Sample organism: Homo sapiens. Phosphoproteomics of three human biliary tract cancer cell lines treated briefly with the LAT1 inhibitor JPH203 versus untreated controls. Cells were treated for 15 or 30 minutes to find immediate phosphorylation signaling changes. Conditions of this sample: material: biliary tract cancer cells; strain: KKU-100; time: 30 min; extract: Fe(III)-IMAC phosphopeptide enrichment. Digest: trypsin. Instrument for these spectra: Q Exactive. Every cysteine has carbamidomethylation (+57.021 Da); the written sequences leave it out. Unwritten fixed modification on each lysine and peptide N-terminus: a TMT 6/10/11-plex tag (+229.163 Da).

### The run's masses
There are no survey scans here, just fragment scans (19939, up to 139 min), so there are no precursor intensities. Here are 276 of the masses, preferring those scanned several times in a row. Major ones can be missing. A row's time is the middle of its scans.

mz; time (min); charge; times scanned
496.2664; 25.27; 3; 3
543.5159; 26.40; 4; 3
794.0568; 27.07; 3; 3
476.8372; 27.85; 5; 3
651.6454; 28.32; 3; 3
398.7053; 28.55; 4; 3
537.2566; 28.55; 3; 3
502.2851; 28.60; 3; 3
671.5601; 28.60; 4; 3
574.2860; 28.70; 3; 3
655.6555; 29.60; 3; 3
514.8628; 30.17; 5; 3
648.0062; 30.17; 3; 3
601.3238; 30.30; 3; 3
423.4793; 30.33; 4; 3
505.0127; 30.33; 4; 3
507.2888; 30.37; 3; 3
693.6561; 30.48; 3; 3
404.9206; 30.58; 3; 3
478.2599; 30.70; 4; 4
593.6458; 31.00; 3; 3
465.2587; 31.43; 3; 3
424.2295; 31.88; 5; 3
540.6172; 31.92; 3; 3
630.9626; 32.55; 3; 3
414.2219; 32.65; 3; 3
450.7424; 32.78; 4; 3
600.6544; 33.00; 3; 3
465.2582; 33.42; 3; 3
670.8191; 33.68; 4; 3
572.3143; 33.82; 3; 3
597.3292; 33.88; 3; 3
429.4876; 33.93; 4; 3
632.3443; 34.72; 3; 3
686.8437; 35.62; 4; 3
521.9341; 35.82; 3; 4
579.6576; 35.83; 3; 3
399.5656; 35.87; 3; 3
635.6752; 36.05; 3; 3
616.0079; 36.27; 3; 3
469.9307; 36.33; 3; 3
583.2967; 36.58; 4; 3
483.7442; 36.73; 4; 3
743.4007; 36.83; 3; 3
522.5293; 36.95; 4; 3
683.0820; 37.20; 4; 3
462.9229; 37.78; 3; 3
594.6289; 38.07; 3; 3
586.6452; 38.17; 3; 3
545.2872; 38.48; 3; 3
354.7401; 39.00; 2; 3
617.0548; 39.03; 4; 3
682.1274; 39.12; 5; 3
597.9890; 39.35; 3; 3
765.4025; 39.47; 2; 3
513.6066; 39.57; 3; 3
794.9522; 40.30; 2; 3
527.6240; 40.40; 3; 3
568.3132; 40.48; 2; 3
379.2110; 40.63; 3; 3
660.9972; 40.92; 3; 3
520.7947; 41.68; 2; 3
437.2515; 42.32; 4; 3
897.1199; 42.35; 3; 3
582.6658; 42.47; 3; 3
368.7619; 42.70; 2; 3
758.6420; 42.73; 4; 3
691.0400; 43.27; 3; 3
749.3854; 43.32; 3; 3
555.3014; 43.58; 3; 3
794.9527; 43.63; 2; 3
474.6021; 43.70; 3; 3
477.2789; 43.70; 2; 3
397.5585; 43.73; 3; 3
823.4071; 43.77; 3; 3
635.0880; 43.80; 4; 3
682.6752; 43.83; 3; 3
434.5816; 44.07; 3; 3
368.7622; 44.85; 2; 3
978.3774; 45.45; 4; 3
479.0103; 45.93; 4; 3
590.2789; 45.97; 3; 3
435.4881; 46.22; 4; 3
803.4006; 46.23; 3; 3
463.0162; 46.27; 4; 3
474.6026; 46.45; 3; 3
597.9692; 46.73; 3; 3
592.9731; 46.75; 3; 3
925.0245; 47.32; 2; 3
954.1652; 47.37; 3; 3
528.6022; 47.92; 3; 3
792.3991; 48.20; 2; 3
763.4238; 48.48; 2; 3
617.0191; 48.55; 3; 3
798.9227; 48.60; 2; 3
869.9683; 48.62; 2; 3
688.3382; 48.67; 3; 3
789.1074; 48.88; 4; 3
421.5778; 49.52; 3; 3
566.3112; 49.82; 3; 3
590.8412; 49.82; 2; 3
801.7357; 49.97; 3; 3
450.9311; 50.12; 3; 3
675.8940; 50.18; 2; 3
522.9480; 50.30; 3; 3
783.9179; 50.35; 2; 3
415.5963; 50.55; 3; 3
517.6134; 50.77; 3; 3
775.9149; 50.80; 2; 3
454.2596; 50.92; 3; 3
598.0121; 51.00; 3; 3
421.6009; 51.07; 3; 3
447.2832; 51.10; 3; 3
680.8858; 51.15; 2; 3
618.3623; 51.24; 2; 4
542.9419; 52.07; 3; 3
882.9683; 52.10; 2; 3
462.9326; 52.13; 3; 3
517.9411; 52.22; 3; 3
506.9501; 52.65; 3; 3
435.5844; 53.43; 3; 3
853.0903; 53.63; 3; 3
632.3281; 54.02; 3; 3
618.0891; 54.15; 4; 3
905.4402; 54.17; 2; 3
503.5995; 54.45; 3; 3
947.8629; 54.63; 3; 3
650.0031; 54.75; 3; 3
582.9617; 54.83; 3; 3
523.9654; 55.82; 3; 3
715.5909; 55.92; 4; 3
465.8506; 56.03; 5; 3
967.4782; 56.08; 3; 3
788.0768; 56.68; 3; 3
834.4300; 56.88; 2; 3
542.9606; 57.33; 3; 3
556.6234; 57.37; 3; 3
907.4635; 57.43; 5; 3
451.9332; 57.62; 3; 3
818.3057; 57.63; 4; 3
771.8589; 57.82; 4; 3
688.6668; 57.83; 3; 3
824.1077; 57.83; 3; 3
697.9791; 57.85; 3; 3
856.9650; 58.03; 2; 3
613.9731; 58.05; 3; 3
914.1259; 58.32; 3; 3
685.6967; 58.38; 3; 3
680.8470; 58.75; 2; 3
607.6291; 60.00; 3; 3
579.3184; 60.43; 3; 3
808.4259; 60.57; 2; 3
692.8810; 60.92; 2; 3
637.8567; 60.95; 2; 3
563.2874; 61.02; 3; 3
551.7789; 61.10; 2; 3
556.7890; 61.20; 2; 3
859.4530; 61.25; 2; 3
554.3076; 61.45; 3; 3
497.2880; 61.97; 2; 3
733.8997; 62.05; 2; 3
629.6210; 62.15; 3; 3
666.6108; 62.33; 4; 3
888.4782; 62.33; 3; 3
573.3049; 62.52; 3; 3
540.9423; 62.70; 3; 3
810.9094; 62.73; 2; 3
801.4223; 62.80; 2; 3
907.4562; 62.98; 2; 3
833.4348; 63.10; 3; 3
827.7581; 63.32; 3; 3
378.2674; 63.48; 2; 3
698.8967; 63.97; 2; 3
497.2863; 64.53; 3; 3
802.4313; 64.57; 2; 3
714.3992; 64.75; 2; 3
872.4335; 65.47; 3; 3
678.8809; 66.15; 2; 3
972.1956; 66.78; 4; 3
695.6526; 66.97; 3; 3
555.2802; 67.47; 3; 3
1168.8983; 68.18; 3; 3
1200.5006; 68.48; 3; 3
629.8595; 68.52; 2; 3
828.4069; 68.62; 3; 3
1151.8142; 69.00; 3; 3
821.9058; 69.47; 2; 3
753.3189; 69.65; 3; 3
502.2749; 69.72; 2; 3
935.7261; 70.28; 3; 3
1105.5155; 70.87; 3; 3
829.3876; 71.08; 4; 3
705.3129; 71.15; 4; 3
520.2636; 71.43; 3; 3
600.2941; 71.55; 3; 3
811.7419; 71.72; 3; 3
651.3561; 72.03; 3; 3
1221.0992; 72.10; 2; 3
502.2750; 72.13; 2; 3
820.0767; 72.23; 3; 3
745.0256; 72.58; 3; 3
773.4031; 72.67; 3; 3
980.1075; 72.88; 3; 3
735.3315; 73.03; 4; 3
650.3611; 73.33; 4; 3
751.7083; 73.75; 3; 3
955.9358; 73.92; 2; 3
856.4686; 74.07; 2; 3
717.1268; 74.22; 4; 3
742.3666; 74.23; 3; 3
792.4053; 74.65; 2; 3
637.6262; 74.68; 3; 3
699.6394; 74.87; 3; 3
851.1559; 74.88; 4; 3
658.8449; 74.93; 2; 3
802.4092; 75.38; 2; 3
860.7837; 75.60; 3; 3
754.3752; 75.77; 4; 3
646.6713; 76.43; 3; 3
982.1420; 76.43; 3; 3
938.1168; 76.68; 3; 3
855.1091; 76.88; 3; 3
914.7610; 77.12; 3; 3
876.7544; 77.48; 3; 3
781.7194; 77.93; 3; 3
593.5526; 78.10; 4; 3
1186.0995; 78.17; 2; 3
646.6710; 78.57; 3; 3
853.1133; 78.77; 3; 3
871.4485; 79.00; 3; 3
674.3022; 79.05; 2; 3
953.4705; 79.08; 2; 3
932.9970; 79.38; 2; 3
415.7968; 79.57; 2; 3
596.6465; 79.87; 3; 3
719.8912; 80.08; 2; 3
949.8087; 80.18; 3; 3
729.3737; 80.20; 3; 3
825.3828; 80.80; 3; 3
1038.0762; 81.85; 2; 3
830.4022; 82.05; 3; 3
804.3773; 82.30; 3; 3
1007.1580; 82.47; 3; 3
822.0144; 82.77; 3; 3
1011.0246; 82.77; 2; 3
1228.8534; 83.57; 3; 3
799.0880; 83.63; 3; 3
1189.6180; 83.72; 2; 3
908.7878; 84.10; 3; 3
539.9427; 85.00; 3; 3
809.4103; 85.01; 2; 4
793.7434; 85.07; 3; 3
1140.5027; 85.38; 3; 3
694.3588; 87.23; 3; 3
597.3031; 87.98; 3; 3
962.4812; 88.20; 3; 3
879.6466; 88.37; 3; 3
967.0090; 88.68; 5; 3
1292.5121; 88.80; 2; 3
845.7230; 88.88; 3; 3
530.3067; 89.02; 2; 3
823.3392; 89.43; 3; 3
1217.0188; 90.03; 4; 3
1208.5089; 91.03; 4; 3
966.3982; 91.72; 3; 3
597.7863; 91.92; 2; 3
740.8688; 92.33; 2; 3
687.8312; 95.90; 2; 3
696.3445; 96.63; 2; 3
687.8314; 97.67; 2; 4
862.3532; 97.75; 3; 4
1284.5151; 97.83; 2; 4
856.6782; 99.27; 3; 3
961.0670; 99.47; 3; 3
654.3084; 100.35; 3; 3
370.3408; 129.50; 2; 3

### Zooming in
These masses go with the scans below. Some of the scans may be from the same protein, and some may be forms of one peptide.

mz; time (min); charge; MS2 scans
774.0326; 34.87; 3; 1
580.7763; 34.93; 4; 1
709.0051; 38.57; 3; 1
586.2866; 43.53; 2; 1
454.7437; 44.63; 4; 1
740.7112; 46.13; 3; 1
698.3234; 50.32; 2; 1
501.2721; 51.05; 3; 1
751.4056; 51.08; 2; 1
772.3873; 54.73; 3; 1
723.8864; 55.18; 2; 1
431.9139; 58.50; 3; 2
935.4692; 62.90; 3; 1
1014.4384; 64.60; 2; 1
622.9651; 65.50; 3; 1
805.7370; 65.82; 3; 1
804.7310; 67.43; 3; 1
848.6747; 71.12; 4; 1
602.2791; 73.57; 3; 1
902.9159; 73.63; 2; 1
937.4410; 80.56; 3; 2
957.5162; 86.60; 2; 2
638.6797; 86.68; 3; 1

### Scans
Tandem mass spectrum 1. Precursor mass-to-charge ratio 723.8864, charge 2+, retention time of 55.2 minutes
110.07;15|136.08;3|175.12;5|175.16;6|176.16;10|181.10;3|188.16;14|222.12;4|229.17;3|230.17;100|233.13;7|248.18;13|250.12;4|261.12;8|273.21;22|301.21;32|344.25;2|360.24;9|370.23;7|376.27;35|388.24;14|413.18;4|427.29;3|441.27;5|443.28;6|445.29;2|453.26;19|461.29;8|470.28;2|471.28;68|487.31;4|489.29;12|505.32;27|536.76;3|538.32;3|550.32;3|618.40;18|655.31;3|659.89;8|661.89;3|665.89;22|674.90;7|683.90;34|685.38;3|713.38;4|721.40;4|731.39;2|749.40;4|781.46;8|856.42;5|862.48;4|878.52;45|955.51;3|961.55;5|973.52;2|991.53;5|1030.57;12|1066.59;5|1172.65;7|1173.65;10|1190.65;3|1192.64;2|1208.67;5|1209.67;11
Assignment: AST[Phospho]PYIEK, 99%
Assigned peaks: intact tag = 230.17, b(3)-H3PO4 = 471.28, y(5) = 878.52, y(1) = 376.27, b(1) = 301.21, y(2) = 505.32, a(1) = 273.21, y(3) = 618.40, b(2) = 388.24, a(2) = 360.24, y(4) = 781.46, int(PY) = 261.12, int(PY-CO) = 233.13, b(2)-H2O = 370.23, parent-H3PO4 2+ = 674.90, y(6)-H3PO4 = 961.55, y(2)-H2O = 487.31, Y immonium = 136.08, b(5)-H3PO4 = 731.39, b(7)-H3PO4 = 973.52

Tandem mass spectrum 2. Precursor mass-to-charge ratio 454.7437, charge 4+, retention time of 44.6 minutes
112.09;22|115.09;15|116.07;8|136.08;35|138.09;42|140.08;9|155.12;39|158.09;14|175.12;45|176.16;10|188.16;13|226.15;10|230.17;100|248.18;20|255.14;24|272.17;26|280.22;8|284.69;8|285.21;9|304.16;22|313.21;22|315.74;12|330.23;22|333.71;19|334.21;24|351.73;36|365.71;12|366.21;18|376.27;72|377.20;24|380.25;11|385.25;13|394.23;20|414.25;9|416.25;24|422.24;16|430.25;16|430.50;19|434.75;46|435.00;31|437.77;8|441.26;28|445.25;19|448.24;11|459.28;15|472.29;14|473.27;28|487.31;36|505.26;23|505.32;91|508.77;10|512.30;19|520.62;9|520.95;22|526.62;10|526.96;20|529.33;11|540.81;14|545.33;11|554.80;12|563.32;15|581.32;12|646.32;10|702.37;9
Assignment: KDENYRS[Phospho]LPR, 85%; else KDENY[Phospho]RSLPR, 15%
The doubt is over which residue is modified.
Assigned peaks (first sequence): intact tag = 230.17, y(1) = 175.12, b(2) 2+ = 351.73, Y immonium = 136.08, b(4) 2+ = 473.27, y(2) = 272.17, b(3) 2+ = 416.25, y(2)-NH3 = 255.14, R-NH3 immonium = 112.09, parent-H3PO4 4+ isotope = 430.50, parent-H3PO4 4+ = 430.25, b(6) 3+ = 422.24, y(1)-NH3 = 158.09, y(3) = 385.25, b(5) 2+ = 554.80, y(8)-H3PO4 2+ = 508.77

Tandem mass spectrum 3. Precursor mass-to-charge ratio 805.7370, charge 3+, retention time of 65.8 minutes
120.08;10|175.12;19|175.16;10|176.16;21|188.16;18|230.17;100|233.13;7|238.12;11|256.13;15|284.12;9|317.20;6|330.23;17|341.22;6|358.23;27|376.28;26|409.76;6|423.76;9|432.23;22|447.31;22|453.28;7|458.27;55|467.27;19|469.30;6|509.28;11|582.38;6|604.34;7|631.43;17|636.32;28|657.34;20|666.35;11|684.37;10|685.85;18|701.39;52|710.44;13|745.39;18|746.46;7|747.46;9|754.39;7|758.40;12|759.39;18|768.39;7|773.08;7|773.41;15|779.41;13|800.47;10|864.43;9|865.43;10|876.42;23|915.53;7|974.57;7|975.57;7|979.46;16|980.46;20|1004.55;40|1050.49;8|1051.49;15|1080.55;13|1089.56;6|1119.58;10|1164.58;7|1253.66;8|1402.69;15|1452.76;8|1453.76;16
Assignment: SDKGS[Phospho]PGEDGFVPSALGTR, 99%
Assigned peaks: intact tag = 230.17, b(5)-H3PO4 2+ = 458.27, y(7) = 701.39, y(10) = 1004.55, b(2) = 432.23, b(9)-H3PO4 2+ = 657.34, y(1) = 175.12, b(10)-H3PO4 2+ = 685.85, b(11)-H3PO4 2+ = 759.39, parent-H3PO4 3+ isotope = 773.41, int(PSA) = 256.13, y(14) = 1402.69, int(PSA-H2O) = 238.12, y(8) = 800.47, y(7)-NH3 = 684.37, y(11) = 1119.58, F immonium = 120.08, int(PGE) = 284.12, b(4) 2+ = 423.76, y(6) = 604.34, b(5)-H3PO4 = 915.53, parent-H3PO4 3+ = 773.08, b(1) = 317.20
Likely interfering peptide: QYDIDDAIAK (2+, m/z 805.44): y(1) = 376.28, y(2) = 447.31, y(4) = 631.43, b(3) = 636.32, y(5) = 746.46, b(5) = 864.43, y(7) = 974.57, b(6) = 979.46, b(7) = 1050.49

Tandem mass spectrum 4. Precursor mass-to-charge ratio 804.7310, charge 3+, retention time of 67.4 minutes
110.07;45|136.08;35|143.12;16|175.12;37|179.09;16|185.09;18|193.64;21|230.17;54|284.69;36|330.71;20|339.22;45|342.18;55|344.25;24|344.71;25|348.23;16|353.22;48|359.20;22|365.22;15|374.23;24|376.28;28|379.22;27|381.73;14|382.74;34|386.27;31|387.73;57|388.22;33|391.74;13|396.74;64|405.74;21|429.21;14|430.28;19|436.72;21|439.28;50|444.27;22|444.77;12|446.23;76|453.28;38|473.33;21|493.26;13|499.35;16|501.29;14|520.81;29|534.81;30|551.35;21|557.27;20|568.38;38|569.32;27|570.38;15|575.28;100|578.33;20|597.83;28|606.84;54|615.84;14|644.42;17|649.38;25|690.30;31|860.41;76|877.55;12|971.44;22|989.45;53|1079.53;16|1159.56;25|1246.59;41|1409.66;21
Assignment: RIS[Phospho]HSLYSGIEGLDESPSR, 99%
Assigned peaks: y(5) = 575.28, y(4) = 446.23, y(8) = 860.41, b(5)-H3PO4 2+ = 396.74, y(3)-NH3 = 342.18, intact tag = 230.17, b(9)-H3PO4 2+ = 606.84, y(9) = 989.45, b(4)-H3PO4 2+ = 353.22, H immonium = 110.07, y(12) = 1246.59, b(6)-H3PO4 2+ = 453.28, b(3)-H3PO4 = 568.38, y(1) = 175.12, b(3)-H3PO4 2+ = 284.69, Y immonium = 136.08, b(1) = 386.27, y(6) = 690.30, b(7)-H3PO4 2+ = 534.81, y(11) = 1159.56, y(3) = 359.20, y(9)-H2O = 971.44, b(1) 2+ = 193.64, b(5)-H2O 2+ = 436.72, y(13) = 1409.66, y(5)-H2O = 557.27, b(8)-H3PO4 2+ = 578.33, int(SP) = 185.09, b(2) = 499.35, y(4)-NH3 = 429.21, b(6)-H2O 2+ = 493.26

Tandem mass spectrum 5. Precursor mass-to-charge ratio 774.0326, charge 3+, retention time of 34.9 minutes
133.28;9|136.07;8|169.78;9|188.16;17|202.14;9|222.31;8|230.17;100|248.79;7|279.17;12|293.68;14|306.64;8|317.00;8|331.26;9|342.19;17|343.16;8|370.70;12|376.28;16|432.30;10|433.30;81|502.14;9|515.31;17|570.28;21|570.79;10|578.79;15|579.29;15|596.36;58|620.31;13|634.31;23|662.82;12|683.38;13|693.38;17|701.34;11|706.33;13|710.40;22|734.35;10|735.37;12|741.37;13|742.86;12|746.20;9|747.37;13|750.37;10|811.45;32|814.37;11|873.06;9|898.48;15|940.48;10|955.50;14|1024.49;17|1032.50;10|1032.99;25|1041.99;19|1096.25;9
Assignment: GNRGS[Phospho]GGGGGGGGQGSTNYGK, 99%
Assigned peaks: intact tag = 230.17, y(2) = 433.30, y(3) = 596.36, y(5) = 811.45, b(14)-H3PO4 2+ = 634.31, y(4) = 710.40, b(13)-H3PO4 2+ = 570.28, y(4)-NH3 = 693.38, b(5)-H3PO4 2+ = 342.19, y(1) = 376.28, y(6) = 898.48, y(7) = 955.50, b(5)-H3PO4 = 683.38, b(16)-H3PO4 2+ = 706.33, parent-H3PO4 3+ = 741.37, b(3) 2+ = 279.17, b(6)-H3PO4 2+ = 370.70, b(15)-H3PO4 2+ = 662.82, Y immonium = 136.07

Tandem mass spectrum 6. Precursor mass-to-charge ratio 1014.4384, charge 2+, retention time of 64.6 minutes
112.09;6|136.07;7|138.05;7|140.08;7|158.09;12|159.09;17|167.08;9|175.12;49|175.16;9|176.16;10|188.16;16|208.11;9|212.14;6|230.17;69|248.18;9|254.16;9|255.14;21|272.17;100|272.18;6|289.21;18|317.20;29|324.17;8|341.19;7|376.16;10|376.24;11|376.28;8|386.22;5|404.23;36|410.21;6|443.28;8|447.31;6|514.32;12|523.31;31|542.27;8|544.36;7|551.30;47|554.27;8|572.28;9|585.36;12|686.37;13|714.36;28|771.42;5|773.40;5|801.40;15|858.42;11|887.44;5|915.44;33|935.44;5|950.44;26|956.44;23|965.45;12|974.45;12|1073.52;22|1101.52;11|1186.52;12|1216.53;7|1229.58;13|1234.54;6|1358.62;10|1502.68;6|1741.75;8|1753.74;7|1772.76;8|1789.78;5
Assignment: SSFYSGGWQEGSSS[Phospho]PR, 98%
Assigned peaks: y(2) = 272.17, intact tag = 230.17, y(1) = 175.12, b(3) = 551.30, b(2) = 404.23, b(7) = 915.44, a(3) = 523.31, b(1) = 317.20, b(4) = 714.36, a(8) = 1073.52, y(2)-NH3 = 255.14, a(1) = 289.21, W immonium = 159.09, b(5) = 801.40, b(9) = 1229.58, a(4) = 686.37, parent-H3PO4 2+ = 965.45, y(1)-NH3 = 158.09, a(2) = 376.24, b(6) = 858.42, b(8) = 1101.52, b(10) = 1358.62, y(6)-H3PO4 = 572.28, y(2)-H2O = 254.16, y(12)-H3PO4 = 1216.53, y(3)-H3PO4 = 341.19, Y immonium = 136.07, b(12) = 1502.68, R-NH3 immonium = 112.09, b(2)-H2O = 386.22, a(7) = 887.44, a(5) = 773.40

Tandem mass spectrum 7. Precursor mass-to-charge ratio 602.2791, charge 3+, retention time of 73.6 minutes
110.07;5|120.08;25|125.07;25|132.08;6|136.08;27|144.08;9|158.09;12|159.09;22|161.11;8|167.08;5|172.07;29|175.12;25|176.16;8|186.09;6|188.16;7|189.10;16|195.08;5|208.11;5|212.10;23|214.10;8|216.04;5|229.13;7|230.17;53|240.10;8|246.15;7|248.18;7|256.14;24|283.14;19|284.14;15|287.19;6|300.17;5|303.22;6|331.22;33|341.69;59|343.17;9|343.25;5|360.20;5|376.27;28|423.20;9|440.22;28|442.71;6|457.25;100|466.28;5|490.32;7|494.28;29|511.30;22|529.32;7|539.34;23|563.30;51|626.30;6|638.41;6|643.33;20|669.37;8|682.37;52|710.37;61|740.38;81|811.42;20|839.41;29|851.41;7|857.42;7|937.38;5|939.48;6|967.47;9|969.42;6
Assignment: TYS[Phospho]FEQPWPNAR, 99%
Assigned peaks: y(4) = 457.25, y(6) = 740.38, b(4)-H3PO4 = 710.37, intact tag = 230.17, b(3)-H3PO4 = 563.30, b(1) = 331.22, b(2) = 494.28, b(5)-H3PO4 = 839.41, y(4)-NH3 = 440.22, Y immonium = 136.08, y(1) = 175.12, F immonium = 120.08, int(PW-CO) = 256.14, int(PN) = 212.10, W immonium = 159.09, y(5) = 643.33, int(PNA) = 283.14, int(PW) = 284.14, y(1)-NH3 = 158.09, y(3)-NH3 = 343.17, b(6)-H3PO4 = 967.47, y(7)-NH3 = 851.41, y(4) 2+ = 229.13, y(2) = 246.15, int(NA) = 186.09, y(5)-NH3 = 626.30, a(1) = 303.22, a(2) = 466.28, b(5) = 937.38, y(3) = 360.20

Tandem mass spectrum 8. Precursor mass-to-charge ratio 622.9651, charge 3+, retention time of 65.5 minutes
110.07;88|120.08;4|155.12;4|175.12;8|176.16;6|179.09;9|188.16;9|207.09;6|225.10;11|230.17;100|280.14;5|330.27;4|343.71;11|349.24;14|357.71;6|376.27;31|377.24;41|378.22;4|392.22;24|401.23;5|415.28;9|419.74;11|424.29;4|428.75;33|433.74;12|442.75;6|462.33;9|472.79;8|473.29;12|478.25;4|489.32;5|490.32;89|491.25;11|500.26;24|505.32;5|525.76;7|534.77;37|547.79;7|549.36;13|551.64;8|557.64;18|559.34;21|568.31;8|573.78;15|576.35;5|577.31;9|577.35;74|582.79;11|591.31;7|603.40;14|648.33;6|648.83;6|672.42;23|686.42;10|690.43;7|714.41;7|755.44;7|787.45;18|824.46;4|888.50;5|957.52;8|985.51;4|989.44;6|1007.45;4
Assignment: FLSHS[Phospho]TDS[Phospho]LNK, 95%
Assigned peaks: intact tag = 230.17, b(2) = 490.32, H immonium = 110.07, b(3) = 577.35, b(1) = 377.24, y(1) = 376.27, b(7)-H3PO4 2+ = 500.26, b(5)-H3PO4 2+ = 392.22, y(4)-H3PO4 = 672.42, b(3)-H2O = 559.34, y(5)-H3PO4 = 787.45, y(3) = 603.40, a(1) = 349.24, a(3) = 549.36, y(2)-NH3 = 473.29, int(SH) = 225.10, a(4) = 686.42, a(2) = 462.33, b(4) = 714.41, b(4) 2+ = 357.71, int(SH-H2O) = 207.09, b(6)-H3PO4 2+ = 442.75, y(6)-H3PO4 = 888.50, F immonium = 120.08

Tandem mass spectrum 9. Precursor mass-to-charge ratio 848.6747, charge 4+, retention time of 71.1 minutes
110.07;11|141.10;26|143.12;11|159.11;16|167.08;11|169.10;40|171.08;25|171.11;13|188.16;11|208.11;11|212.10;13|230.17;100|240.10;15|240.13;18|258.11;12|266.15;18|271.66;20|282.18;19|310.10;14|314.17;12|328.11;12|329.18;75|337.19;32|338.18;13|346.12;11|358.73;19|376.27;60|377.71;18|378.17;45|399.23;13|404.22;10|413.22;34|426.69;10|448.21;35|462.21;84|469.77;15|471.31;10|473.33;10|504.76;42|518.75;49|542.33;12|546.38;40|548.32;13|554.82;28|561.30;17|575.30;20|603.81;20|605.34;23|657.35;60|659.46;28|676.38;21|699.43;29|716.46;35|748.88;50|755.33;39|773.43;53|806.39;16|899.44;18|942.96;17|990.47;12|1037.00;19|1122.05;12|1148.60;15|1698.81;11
Assignment: RS[Phospho]SDPALIGLSTSVSDSNFSSEEPSRK, 60%; else RSS[Phospho]DPALIGLSTSVSDSNFSSEEPSRK, 40%
The doubt is over which residue is modified.
Assigned peaks (first sequence): intact tag = 230.17, b(6) 2+ = 462.21, b(4)-H3PO4 2+ = 329.18, y(1) = 376.27, b(4)-H3PO4 = 657.35, y(11) 2+ = 748.88, b(7) 2+ = 518.75, b(4) 2+ = 378.17, int(PA) = 169.10, b(4) = 755.33, y(4) = 716.46, b(6)-H3PO4 2+ = 413.22, y(4)-NH3 = 699.43, b(9)-H3PO4 2+ = 554.82, int(PA-CO) = 141.10, b(8) 2+ = 575.30, b(9) 2+ = 603.81, b(3)-H3PO4 2+ = 271.66, y(17) 2+ = 1037.00, int(PAL) = 282.18, y(4) 2+ = 358.73, b(5)-H3PO4 2+ = 377.71, y(14) 2+ = 899.44, y(15) 2+ = 942.96, y(12) 2+ = 806.39, y(8) = 1148.60, b(7)-H3PO4 2+ = 469.77, int(IG) = 171.11, y(19) 2+ = 1122.05, b(3)-H3PO4 = 542.33, int(SEE-H2O) = 328.11, y(13) = 1698.81, int(IG-CO) = 143.12, int(SEE) = 346.12, b(5) 2+ = 426.69

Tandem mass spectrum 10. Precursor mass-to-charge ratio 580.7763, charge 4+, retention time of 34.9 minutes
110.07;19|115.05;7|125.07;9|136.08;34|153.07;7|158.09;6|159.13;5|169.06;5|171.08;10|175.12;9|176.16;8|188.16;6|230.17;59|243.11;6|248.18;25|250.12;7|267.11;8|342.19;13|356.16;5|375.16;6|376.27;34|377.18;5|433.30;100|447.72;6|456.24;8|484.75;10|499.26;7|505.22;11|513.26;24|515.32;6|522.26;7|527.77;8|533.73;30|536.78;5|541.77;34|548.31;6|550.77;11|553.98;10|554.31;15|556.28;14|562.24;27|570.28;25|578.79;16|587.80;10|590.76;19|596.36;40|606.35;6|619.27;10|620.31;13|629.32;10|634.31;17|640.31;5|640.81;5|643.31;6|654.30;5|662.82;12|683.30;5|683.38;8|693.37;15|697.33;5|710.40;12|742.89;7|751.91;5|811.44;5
Same neutral mass as scan 5, in a different charge state and at about the same time. Shared peaks include that scan's y(1), y(2), y(3), y(4) and y(5).
Assignment: GNRGS[Phospho]GGGGGGGGQGSTNYGK, 99%
Assigned peaks: y(2) = 433.30, intact tag = 230.17, y(3) = 596.36, y(1) = 376.27, b(12)-H3PO4 2+ = 541.77, Y immonium = 136.08, b(10) 2+ = 533.73, b(11) 2+ = 562.24, b(13)-H3PO4 2+ = 570.28, b(11)-H3PO4 2+ = 513.26, b(12) 2+ = 590.76, b(14)-H3PO4 2+ = 634.31, y(4)-NH3 = 693.37, parent-H3PO4 4+ = 556.28, b(5)-H3PO4 2+ = 342.19, b(15)-H3PO4 2+ = 662.82, y(4) = 710.40, b(9) 2+ = 505.22, b(13) 2+ = 619.27, b(10)-H3PO4 2+ = 484.75, b(5)-H3PO4 = 683.38, b(9)-H3PO4 2+ = 456.24, int(GG) = 115.05, int(GGQ) = 243.11, b(14) 2+ = 683.30, y(5) = 811.44

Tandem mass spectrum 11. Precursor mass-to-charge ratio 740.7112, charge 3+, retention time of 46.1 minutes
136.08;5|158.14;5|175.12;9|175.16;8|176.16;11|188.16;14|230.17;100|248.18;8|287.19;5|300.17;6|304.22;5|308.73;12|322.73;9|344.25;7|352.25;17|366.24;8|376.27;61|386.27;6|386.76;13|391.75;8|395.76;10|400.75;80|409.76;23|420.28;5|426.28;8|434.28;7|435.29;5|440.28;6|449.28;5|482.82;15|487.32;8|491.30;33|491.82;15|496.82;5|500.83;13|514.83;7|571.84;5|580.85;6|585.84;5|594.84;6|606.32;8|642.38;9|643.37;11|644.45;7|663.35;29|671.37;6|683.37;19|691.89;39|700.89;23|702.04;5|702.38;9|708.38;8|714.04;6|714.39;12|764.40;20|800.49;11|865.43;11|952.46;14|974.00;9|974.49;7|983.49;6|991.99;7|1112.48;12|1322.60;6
Assignment: GKSS[Phospho]PICSTTGDDK, 90%; else GKSSPICS[Phospho]TTGDDK, 5%
The doubt is over which residue is modified.
Assigned peaks (first sequence): intact tag = 230.17, b(4)-H3PO4 2+ = 400.75, y(1) = 376.27, y(2) = 491.30, y(4) = 663.35, y(5) = 764.40, b(2) 2+ = 322.73, y(3) = 606.32, b(3) 2+ = 366.24, b(2) = 644.45, b(7)-H3PO4 2+ = 585.84, b(1) = 287.19, b(5)-H3PO4 2+ = 449.28

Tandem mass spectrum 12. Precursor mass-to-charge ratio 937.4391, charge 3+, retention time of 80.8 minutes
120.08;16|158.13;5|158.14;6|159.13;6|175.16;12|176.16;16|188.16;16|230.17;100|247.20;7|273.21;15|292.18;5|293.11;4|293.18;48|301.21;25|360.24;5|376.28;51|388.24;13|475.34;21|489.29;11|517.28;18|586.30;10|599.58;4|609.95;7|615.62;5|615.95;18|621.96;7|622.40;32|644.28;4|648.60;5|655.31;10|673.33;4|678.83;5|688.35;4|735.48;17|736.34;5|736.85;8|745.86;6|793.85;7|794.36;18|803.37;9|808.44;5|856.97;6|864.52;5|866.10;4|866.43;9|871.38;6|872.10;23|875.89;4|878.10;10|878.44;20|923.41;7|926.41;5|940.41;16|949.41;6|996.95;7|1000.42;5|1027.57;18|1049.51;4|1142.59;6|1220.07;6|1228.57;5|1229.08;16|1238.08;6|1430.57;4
Assignment: ASES[Phospho]SSEEKDDY[Phospho]EIFVK, 50%; else ASESS[Phospho]SEEKDDY[Phospho]EIFVK, 25%; else ASESSS[Phospho]EEKDDY[Phospho]EIFVK, 20%
The doubt is over which residue is modified.
Assigned peaks (first sequence): intact tag = 230.17, y(1) = 376.28, b(1) = 301.21, y(2) = 475.34, b(3) = 517.28, F immonium = 120.08, a(1) = 273.21, b(2) = 388.24, a(3) = 489.29, b(4)-H3PO4 = 586.30, a(2) = 360.24

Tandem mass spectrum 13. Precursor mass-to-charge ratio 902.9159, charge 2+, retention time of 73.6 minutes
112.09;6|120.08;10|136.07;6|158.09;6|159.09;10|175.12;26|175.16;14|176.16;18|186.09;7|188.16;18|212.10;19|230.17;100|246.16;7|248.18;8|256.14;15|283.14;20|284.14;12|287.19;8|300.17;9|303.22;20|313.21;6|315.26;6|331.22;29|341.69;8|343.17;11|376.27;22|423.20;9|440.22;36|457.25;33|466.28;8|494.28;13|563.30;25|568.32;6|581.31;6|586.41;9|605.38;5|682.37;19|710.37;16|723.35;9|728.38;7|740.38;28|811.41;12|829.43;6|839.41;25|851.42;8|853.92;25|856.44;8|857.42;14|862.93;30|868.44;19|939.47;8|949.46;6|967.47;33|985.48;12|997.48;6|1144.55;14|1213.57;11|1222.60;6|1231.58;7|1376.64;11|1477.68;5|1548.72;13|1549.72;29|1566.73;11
The same neutral mass as scan 7, in a different charge state and at about the same time. Shared peaks include that scan's b(1), b(2), y(1), y(2), y(4) and y(6).
Assignment: TYS[Phospho]FEQPWPNAR, 99%
Assigned peaks: intact tag = 230.17, y(4)-NH3 = 440.22, y(4) = 457.25, b(6)-H3PO4 = 967.47, b(1) = 331.22, y(6) = 740.38, y(1) = 175.12, b(5)-H3PO4 = 839.41, parent-H3PO4 2+ = 853.92, b(3)-H3PO4 = 563.30, int(PNA) = 283.14, a(1) = 303.22, int(PN) = 212.10, y(7) = 868.44, b(4)-H3PO4 = 710.37, int(PW-CO) = 256.14, y(9) = 1144.55, b(2) = 494.28, int(PW) = 284.14, y(10)-H3PO4 = 1213.57, y(3)-NH3 = 343.17, y(11)-H3PO4 = 1376.64, W immonium = 159.09, F immonium = 120.08, y(6)-NH3 = 723.35, a(2) = 466.28, y(7)-NH3 = 851.42, int(NA) = 186.09, y(2) = 246.16, R-NH3 immonium = 112.09, y(1)-NH3 = 158.09, y(8) = 997.48, Y immonium = 136.07

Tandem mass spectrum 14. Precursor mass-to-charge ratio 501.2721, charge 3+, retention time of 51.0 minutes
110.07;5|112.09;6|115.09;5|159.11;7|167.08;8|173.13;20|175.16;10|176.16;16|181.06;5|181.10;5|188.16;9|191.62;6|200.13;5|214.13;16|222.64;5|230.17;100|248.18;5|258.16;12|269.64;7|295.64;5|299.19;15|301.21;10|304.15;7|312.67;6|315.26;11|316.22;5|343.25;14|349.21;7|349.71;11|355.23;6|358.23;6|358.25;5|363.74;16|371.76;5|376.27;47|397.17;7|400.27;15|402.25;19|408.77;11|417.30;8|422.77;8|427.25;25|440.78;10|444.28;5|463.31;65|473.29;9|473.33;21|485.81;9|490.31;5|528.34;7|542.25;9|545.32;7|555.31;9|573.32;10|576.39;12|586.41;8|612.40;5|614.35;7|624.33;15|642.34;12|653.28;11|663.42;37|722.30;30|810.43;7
Assignment: S[Phospho]QQSVSLSK, 99%
Assigned peaks: intact tag = 230.17, y(2) = 463.31, y(1) = 376.27, y(4) = 663.42, b(4)-H2O = 722.30, b(2)-H3PO4 = 427.25, b(4)-H3PO4 = 642.34, y(3) = 576.39, b(3) = 653.28, b(3)-H3PO4 = 555.31, b(1) = 397.17

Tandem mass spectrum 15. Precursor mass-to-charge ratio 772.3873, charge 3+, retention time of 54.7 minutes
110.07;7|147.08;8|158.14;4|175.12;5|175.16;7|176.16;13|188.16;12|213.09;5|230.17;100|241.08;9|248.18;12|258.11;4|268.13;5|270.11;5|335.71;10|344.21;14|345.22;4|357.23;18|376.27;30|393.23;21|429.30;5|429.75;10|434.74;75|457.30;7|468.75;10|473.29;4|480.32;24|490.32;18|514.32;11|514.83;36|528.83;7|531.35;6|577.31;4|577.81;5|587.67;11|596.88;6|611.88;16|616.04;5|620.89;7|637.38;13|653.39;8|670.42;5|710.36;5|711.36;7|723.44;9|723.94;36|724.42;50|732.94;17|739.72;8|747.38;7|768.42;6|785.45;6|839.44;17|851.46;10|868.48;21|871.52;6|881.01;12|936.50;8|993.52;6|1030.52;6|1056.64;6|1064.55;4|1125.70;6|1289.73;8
Assignment: NIGRDT[Phospho]PTSAGPNSFNK as its M+1 isotope, 90%
Assigned peaks: intact tag = 230.17, b(6)-H3PO4 2+ = 434.74, y(4) = 724.42, y(1) = 376.27, b(5) 2+ = 393.23, b(6)-H3PO4 = 868.48, y(2) = 490.32, b(1) = 344.21, y(3) = 637.38, b(3) = 514.32, b(4) 2+ = 335.71, b(4)-NH3 = 653.39, b(2) = 457.30, b(5)-NH3 = 768.42, b(5) = 785.45, a(2) = 429.30, b(4) = 670.42, b(9)-H3PO4 2+ isotope = 577.81, b(9)-H3PO4 2+ = 577.31, y(2)-NH3 = 473.29

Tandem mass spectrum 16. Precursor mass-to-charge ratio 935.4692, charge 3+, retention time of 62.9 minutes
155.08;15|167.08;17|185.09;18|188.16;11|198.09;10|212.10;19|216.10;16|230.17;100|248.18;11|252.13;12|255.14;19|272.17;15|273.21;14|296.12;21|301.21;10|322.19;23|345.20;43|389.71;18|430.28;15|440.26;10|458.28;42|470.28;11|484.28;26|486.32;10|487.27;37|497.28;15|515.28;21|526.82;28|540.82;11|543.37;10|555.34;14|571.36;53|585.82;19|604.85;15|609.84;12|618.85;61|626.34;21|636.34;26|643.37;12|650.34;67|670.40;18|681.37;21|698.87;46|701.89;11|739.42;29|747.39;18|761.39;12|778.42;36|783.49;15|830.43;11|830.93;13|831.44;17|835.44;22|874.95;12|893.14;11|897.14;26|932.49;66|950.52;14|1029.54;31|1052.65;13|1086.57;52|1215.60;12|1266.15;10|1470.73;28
Assignment: AADRLPNLSS[Phospho]PSAEGPPGPPSGPAPR, 85%; else AADRLPNLS[Phospho]SPSAEGPPGPPSGPAPR, 15%
The doubt is over which residue is modified.
Assigned peaks (first sequence): intact tag = 230.17, y(10) = 932.49, b(10)-H3PO4 2+ = 618.85, y(12) = 1086.57, b(3) = 487.27, y(8) = 778.42, y(11) = 1029.54, b(5)-NH3 = 739.42, y(16) = 1470.73, b(7) 2+ = 484.28, b(4) 2+ = 322.19, y(9) = 835.44, y(11) 2+ = 515.28, b(4)-NH3 = 626.34, y(7) = 681.37, int(PN) = 212.10, y(2)-NH3 = 255.14, y(8) 2+ = 389.71, int(PS) = 185.09, int(PS-H2O) = 167.08, y(2) = 272.17, int(GP) = 155.08, y(5) = 497.28, b(7)-NH3 = 950.52, a(1) = 273.21, y(8)-NH3 = 761.39, b(4) = 643.37, int(GPP) = 252.13, y(13) = 1215.60, b(8) 2+ = 540.82, y(4) = 440.26, b(1) = 301.21

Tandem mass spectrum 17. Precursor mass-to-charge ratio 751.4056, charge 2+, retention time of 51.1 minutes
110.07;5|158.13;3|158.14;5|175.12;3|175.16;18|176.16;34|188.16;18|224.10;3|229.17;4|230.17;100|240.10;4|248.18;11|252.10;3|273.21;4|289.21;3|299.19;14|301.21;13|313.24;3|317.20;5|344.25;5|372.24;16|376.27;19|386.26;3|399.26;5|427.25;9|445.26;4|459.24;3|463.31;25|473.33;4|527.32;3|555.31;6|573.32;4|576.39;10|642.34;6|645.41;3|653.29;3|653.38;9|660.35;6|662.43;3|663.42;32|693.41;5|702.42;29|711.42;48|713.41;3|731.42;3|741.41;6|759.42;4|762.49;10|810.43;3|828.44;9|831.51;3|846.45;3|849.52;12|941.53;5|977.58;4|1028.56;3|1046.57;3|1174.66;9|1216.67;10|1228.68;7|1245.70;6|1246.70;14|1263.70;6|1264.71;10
Same neutral mass as scan 14, at another charge and at about the same time. The peaks in common include that scan's b(3), y(1), y(2), y(3) and y(4).
Assignment: S[Phospho]QQSVSLSK, 90%; else SQQS[Phospho]VSLSK, 5%
The doubt is over which residue is modified.
Assigned peaks (first sequence): intact tag = 230.17, y(4) = 663.42, parent-H3PO4 2+ = 702.42, y(2) = 463.31, y(1) = 376.27, y(6) = 849.52, y(5) = 762.49, y(3) = 576.39, b(6)-H3PO4 = 828.44, b(2)-H3PO4 = 427.25, b(5)-H3PO4 = 741.41, b(4)-H3PO4 = 642.34, b(3)-H3PO4 = 555.31, b(7)-H3PO4 = 941.53, y(7) = 977.58, b(8)-H3PO4 = 1028.56, y(6)-H2O = 831.51, y(4)-H2O = 645.41, b(3) = 653.29

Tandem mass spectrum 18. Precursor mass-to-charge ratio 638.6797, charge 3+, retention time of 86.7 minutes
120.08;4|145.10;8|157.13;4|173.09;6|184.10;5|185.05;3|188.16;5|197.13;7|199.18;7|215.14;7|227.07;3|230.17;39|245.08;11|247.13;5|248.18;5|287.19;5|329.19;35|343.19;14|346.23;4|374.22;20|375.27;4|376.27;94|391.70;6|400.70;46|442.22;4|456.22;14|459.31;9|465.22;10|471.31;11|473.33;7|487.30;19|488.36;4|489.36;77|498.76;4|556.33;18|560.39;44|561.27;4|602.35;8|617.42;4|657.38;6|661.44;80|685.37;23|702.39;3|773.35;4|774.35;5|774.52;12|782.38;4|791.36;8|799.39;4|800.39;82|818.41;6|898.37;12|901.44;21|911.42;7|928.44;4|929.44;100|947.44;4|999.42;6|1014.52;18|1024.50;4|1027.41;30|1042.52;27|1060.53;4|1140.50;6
Assignment: GSIS[Phospho]EDELITAIK, 99%
Assigned peaks: b(7)-H3PO4 = 929.44, y(1) = 376.27, b(6)-H3PO4 = 800.39, y(4) = 661.44, y(2) = 489.36, y(3) = 560.39, intact tag = 230.17, b(7) = 1027.41, b(8)-H3PO4 = 1042.52, b(5)-H3PO4 = 685.37, b(2) = 374.22, b(3) = 487.30, b(4)-H3PO4 = 556.33, y(5) = 774.52, b(6) = 898.37, int(ED) = 245.08, a(3) = 459.31, int(TA-CO) = 145.10, int(IT) = 215.14, int(IT-H2O) = 197.13, int(TA) = 173.09, b(8) = 1140.50, a(7) = 999.42, b(1) = 287.19, a(2) = 346.23, int(ED-H2O) = 227.07

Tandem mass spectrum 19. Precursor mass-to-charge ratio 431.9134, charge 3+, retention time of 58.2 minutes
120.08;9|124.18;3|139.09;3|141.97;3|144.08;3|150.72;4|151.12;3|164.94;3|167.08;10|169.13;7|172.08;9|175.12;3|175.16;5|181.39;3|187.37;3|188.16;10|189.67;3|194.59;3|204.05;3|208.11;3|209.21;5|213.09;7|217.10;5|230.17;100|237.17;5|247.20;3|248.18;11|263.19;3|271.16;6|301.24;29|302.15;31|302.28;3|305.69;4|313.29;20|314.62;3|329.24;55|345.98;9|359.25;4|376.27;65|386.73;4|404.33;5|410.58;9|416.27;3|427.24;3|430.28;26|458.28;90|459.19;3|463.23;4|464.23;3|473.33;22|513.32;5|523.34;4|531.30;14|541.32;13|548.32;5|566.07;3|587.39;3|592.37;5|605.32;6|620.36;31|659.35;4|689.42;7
Assignment: unidentified

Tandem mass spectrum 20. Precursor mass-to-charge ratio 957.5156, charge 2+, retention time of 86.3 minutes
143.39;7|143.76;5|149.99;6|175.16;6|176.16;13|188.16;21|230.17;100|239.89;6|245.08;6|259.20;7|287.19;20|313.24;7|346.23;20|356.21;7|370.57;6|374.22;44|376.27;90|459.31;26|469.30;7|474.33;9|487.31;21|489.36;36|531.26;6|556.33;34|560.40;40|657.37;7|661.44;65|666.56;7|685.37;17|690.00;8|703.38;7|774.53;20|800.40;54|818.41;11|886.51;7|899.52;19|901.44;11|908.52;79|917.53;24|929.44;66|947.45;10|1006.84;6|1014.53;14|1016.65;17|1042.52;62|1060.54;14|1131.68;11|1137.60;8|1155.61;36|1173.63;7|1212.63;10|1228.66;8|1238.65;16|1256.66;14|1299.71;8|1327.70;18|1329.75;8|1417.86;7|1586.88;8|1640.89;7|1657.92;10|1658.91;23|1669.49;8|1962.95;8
Same neutral mass as scan 18, in a different charge state and at about the same time. Shared peaks include that scan's b(1), b(2), b(3), y(1), y(2), y(3), y(4) and y(5).
Assignment: GSIS[Phospho]EDELITAIK, 99%
Assigned peaks: intact tag = 230.17, y(1) = 376.27, parent-H3PO4 2+ = 908.52, b(7)-H3PO4 = 929.44, y(4) = 661.44, b(8)-H3PO4 = 1042.52, b(6)-H3PO4 = 800.40, b(2) = 374.22, y(3) = 560.40, b(9)-H3PO4 = 1155.61, y(2) = 489.36, b(4)-H3PO4 = 556.33, a(3) = 459.31, b(3) = 487.31, a(2) = 346.23, b(1) = 287.19, y(5) = 774.53, b(11)-H3PO4 = 1327.70, b(5)-H3PO4 = 685.37, y(7) = 1016.65, b(10)-H3PO4 = 1256.66, y(8) = 1131.68, y(10)-H3PO4 = 1329.75, a(1) = 259.20, b(2)-H2O = 356.21, b(3)-H2O = 469.30, int(ED) = 245.08

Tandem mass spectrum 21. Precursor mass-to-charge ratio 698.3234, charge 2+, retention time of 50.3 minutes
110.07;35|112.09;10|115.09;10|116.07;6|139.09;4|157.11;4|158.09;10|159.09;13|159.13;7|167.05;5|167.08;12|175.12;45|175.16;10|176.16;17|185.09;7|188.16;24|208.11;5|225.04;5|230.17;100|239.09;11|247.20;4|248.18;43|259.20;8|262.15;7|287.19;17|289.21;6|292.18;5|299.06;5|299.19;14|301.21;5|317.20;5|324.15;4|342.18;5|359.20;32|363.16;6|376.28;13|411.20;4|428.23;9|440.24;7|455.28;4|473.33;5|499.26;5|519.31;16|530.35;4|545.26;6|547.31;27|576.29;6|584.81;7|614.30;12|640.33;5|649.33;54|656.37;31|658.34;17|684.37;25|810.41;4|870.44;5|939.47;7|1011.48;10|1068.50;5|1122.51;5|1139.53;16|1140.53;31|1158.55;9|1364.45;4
Assignment: GPYHWS[Phospho]PSR, 99%
Assigned peaks: intact tag = 230.17, parent-H3PO4 2+ = 649.33, y(1) = 175.12, H immonium = 110.07, y(3) = 359.20, a(4) = 656.37, b(3) = 547.31, b(4) = 684.37, b(1) = 287.19, a(3) = 519.31, W immonium = 159.09, y(5)-H3PO4 = 614.30, y(8)-H3PO4 = 1011.48, y(1)-NH3 = 158.09, R-NH3 immonium = 112.09, y(4)-H3PO4 = 428.23, a(1) = 259.20, y(2) = 262.15, b(6)-H3PO4 = 939.47, y(3)-NH3 = 342.18, b(5) = 870.44, y(1)-H2O = 157.11

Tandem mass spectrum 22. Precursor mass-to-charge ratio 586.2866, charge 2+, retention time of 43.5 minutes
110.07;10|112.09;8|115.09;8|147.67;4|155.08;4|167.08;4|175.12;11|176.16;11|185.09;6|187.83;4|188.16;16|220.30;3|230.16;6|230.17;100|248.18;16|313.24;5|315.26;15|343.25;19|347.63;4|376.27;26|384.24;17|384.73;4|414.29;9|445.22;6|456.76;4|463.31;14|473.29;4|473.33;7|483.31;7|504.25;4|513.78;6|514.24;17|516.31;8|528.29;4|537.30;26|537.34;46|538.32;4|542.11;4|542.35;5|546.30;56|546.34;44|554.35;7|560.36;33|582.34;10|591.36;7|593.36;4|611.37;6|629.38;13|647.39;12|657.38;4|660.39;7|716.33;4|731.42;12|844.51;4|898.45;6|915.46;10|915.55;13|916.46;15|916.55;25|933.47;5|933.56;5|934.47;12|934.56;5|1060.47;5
Assignment: LAQDPY[Phospho]R, 40%; else something unlisted, 60%
Assigned peaks: intact tag = 230.17, parent-H3PO4 2+ = 537.30, b(1) = 343.25, a(1) = 315.26, a(4) = 629.38, y(1) = 175.12, b(2) = 414.29, R-NH3 immonium = 112.09, b(3) = 542.35, b(4) = 657.38

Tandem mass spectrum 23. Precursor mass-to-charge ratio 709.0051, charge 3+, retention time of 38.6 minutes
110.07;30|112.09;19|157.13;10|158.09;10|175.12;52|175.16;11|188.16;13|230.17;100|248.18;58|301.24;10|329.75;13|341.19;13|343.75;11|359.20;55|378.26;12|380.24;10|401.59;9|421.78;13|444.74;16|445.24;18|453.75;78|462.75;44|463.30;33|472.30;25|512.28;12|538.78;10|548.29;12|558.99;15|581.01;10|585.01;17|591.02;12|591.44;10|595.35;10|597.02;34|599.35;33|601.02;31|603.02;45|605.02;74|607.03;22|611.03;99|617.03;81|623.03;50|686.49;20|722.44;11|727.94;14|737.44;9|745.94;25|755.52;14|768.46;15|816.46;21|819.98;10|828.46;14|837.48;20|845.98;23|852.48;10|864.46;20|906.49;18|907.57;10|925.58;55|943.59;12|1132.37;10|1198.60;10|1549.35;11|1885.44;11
Assignment: no peptide assigned

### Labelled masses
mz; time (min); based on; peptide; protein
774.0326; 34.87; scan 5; GNRGS[Phospho]GGGGGGGGQGSTNYGK; HNRNPAB
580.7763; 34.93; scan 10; GNRGS[Phospho]GGGGGGGGQGSTNYGK; HNRNPAB
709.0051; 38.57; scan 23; no label; -
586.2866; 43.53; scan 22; LAQDPY[Phospho]R (only a guess); SON, if the peptide is right
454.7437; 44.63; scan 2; KDENYRS[Phospho]LPR (site uncertain); PARD3
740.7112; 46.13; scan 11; GKSS[Phospho]PICSTTGDDK (site uncertain); AKAP13
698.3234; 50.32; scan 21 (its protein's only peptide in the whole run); GPYHWS[Phospho]PSR; MIDN (rests on one peptide)
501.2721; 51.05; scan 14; S[Phospho]QQSVSLSK; AKAP13
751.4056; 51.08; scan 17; S[Phospho]QQSVSLSK (site uncertain); AKAP13
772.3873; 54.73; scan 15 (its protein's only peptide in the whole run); NIGRDT[Phospho]PTSAGPNSFNK as its M+1 isotope; PCNP (rests on one peptide)
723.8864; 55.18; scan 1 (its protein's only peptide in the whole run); AST[Phospho]PYIEK; TBRG4 (rests on one peptide)
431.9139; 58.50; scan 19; no label; -
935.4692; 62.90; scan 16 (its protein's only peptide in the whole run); AADRLPNLSS[Phospho]PSAEGPPGPPSGPAPR (site uncertain); TOM1 (rests on one peptide)
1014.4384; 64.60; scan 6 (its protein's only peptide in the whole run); SSFYSGGWQEGSSS[Phospho]PR; ZBTB8A (rests on one peptide)
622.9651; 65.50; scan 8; FLSHS[Phospho]TDS[Phospho]LNK; AKAP13
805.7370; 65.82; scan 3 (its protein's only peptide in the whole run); SDKGS[Phospho]PGEDGFVPSALGTR; EEF1AKMT2 (rests on one peptide)
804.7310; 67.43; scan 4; RIS[Phospho]HSLYSGIEGLDESPSR; PARD3
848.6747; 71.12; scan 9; RS[Phospho]SDPALIGLSTSVSDSNFSSEEPSRK (site uncertain); PARD3
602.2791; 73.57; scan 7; TYS[Phospho]FEQPWPNAR; PARD3
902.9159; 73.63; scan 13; TYS[Phospho]FEQPWPNAR; PARD3
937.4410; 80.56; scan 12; ASES[Phospho]SSEEKDDY[Phospho]EIFVK (site uncertain); SON
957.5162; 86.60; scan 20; GSIS[Phospho]EDELITAIK; RTN1
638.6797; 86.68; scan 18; GSIS[Phospho]EDELITAIK; RTN1

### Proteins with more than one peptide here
- Scans 2, 4, 7, 9 and 13: 4 peptides of Partitioning defective 3 homolog (PARD3, Q8TEW0). These scans cover residues 142-168, 195-204, 713-731 and 1176-1187 of its 1356 residues.
- Scans 8, 11, 14 and 17: 3 peptides of A-kinase anchor protein 13 (AKAP13, Q12802). These scans cover residues 647-660, 1895-1903 and 1925-1935 of its 2813 residues.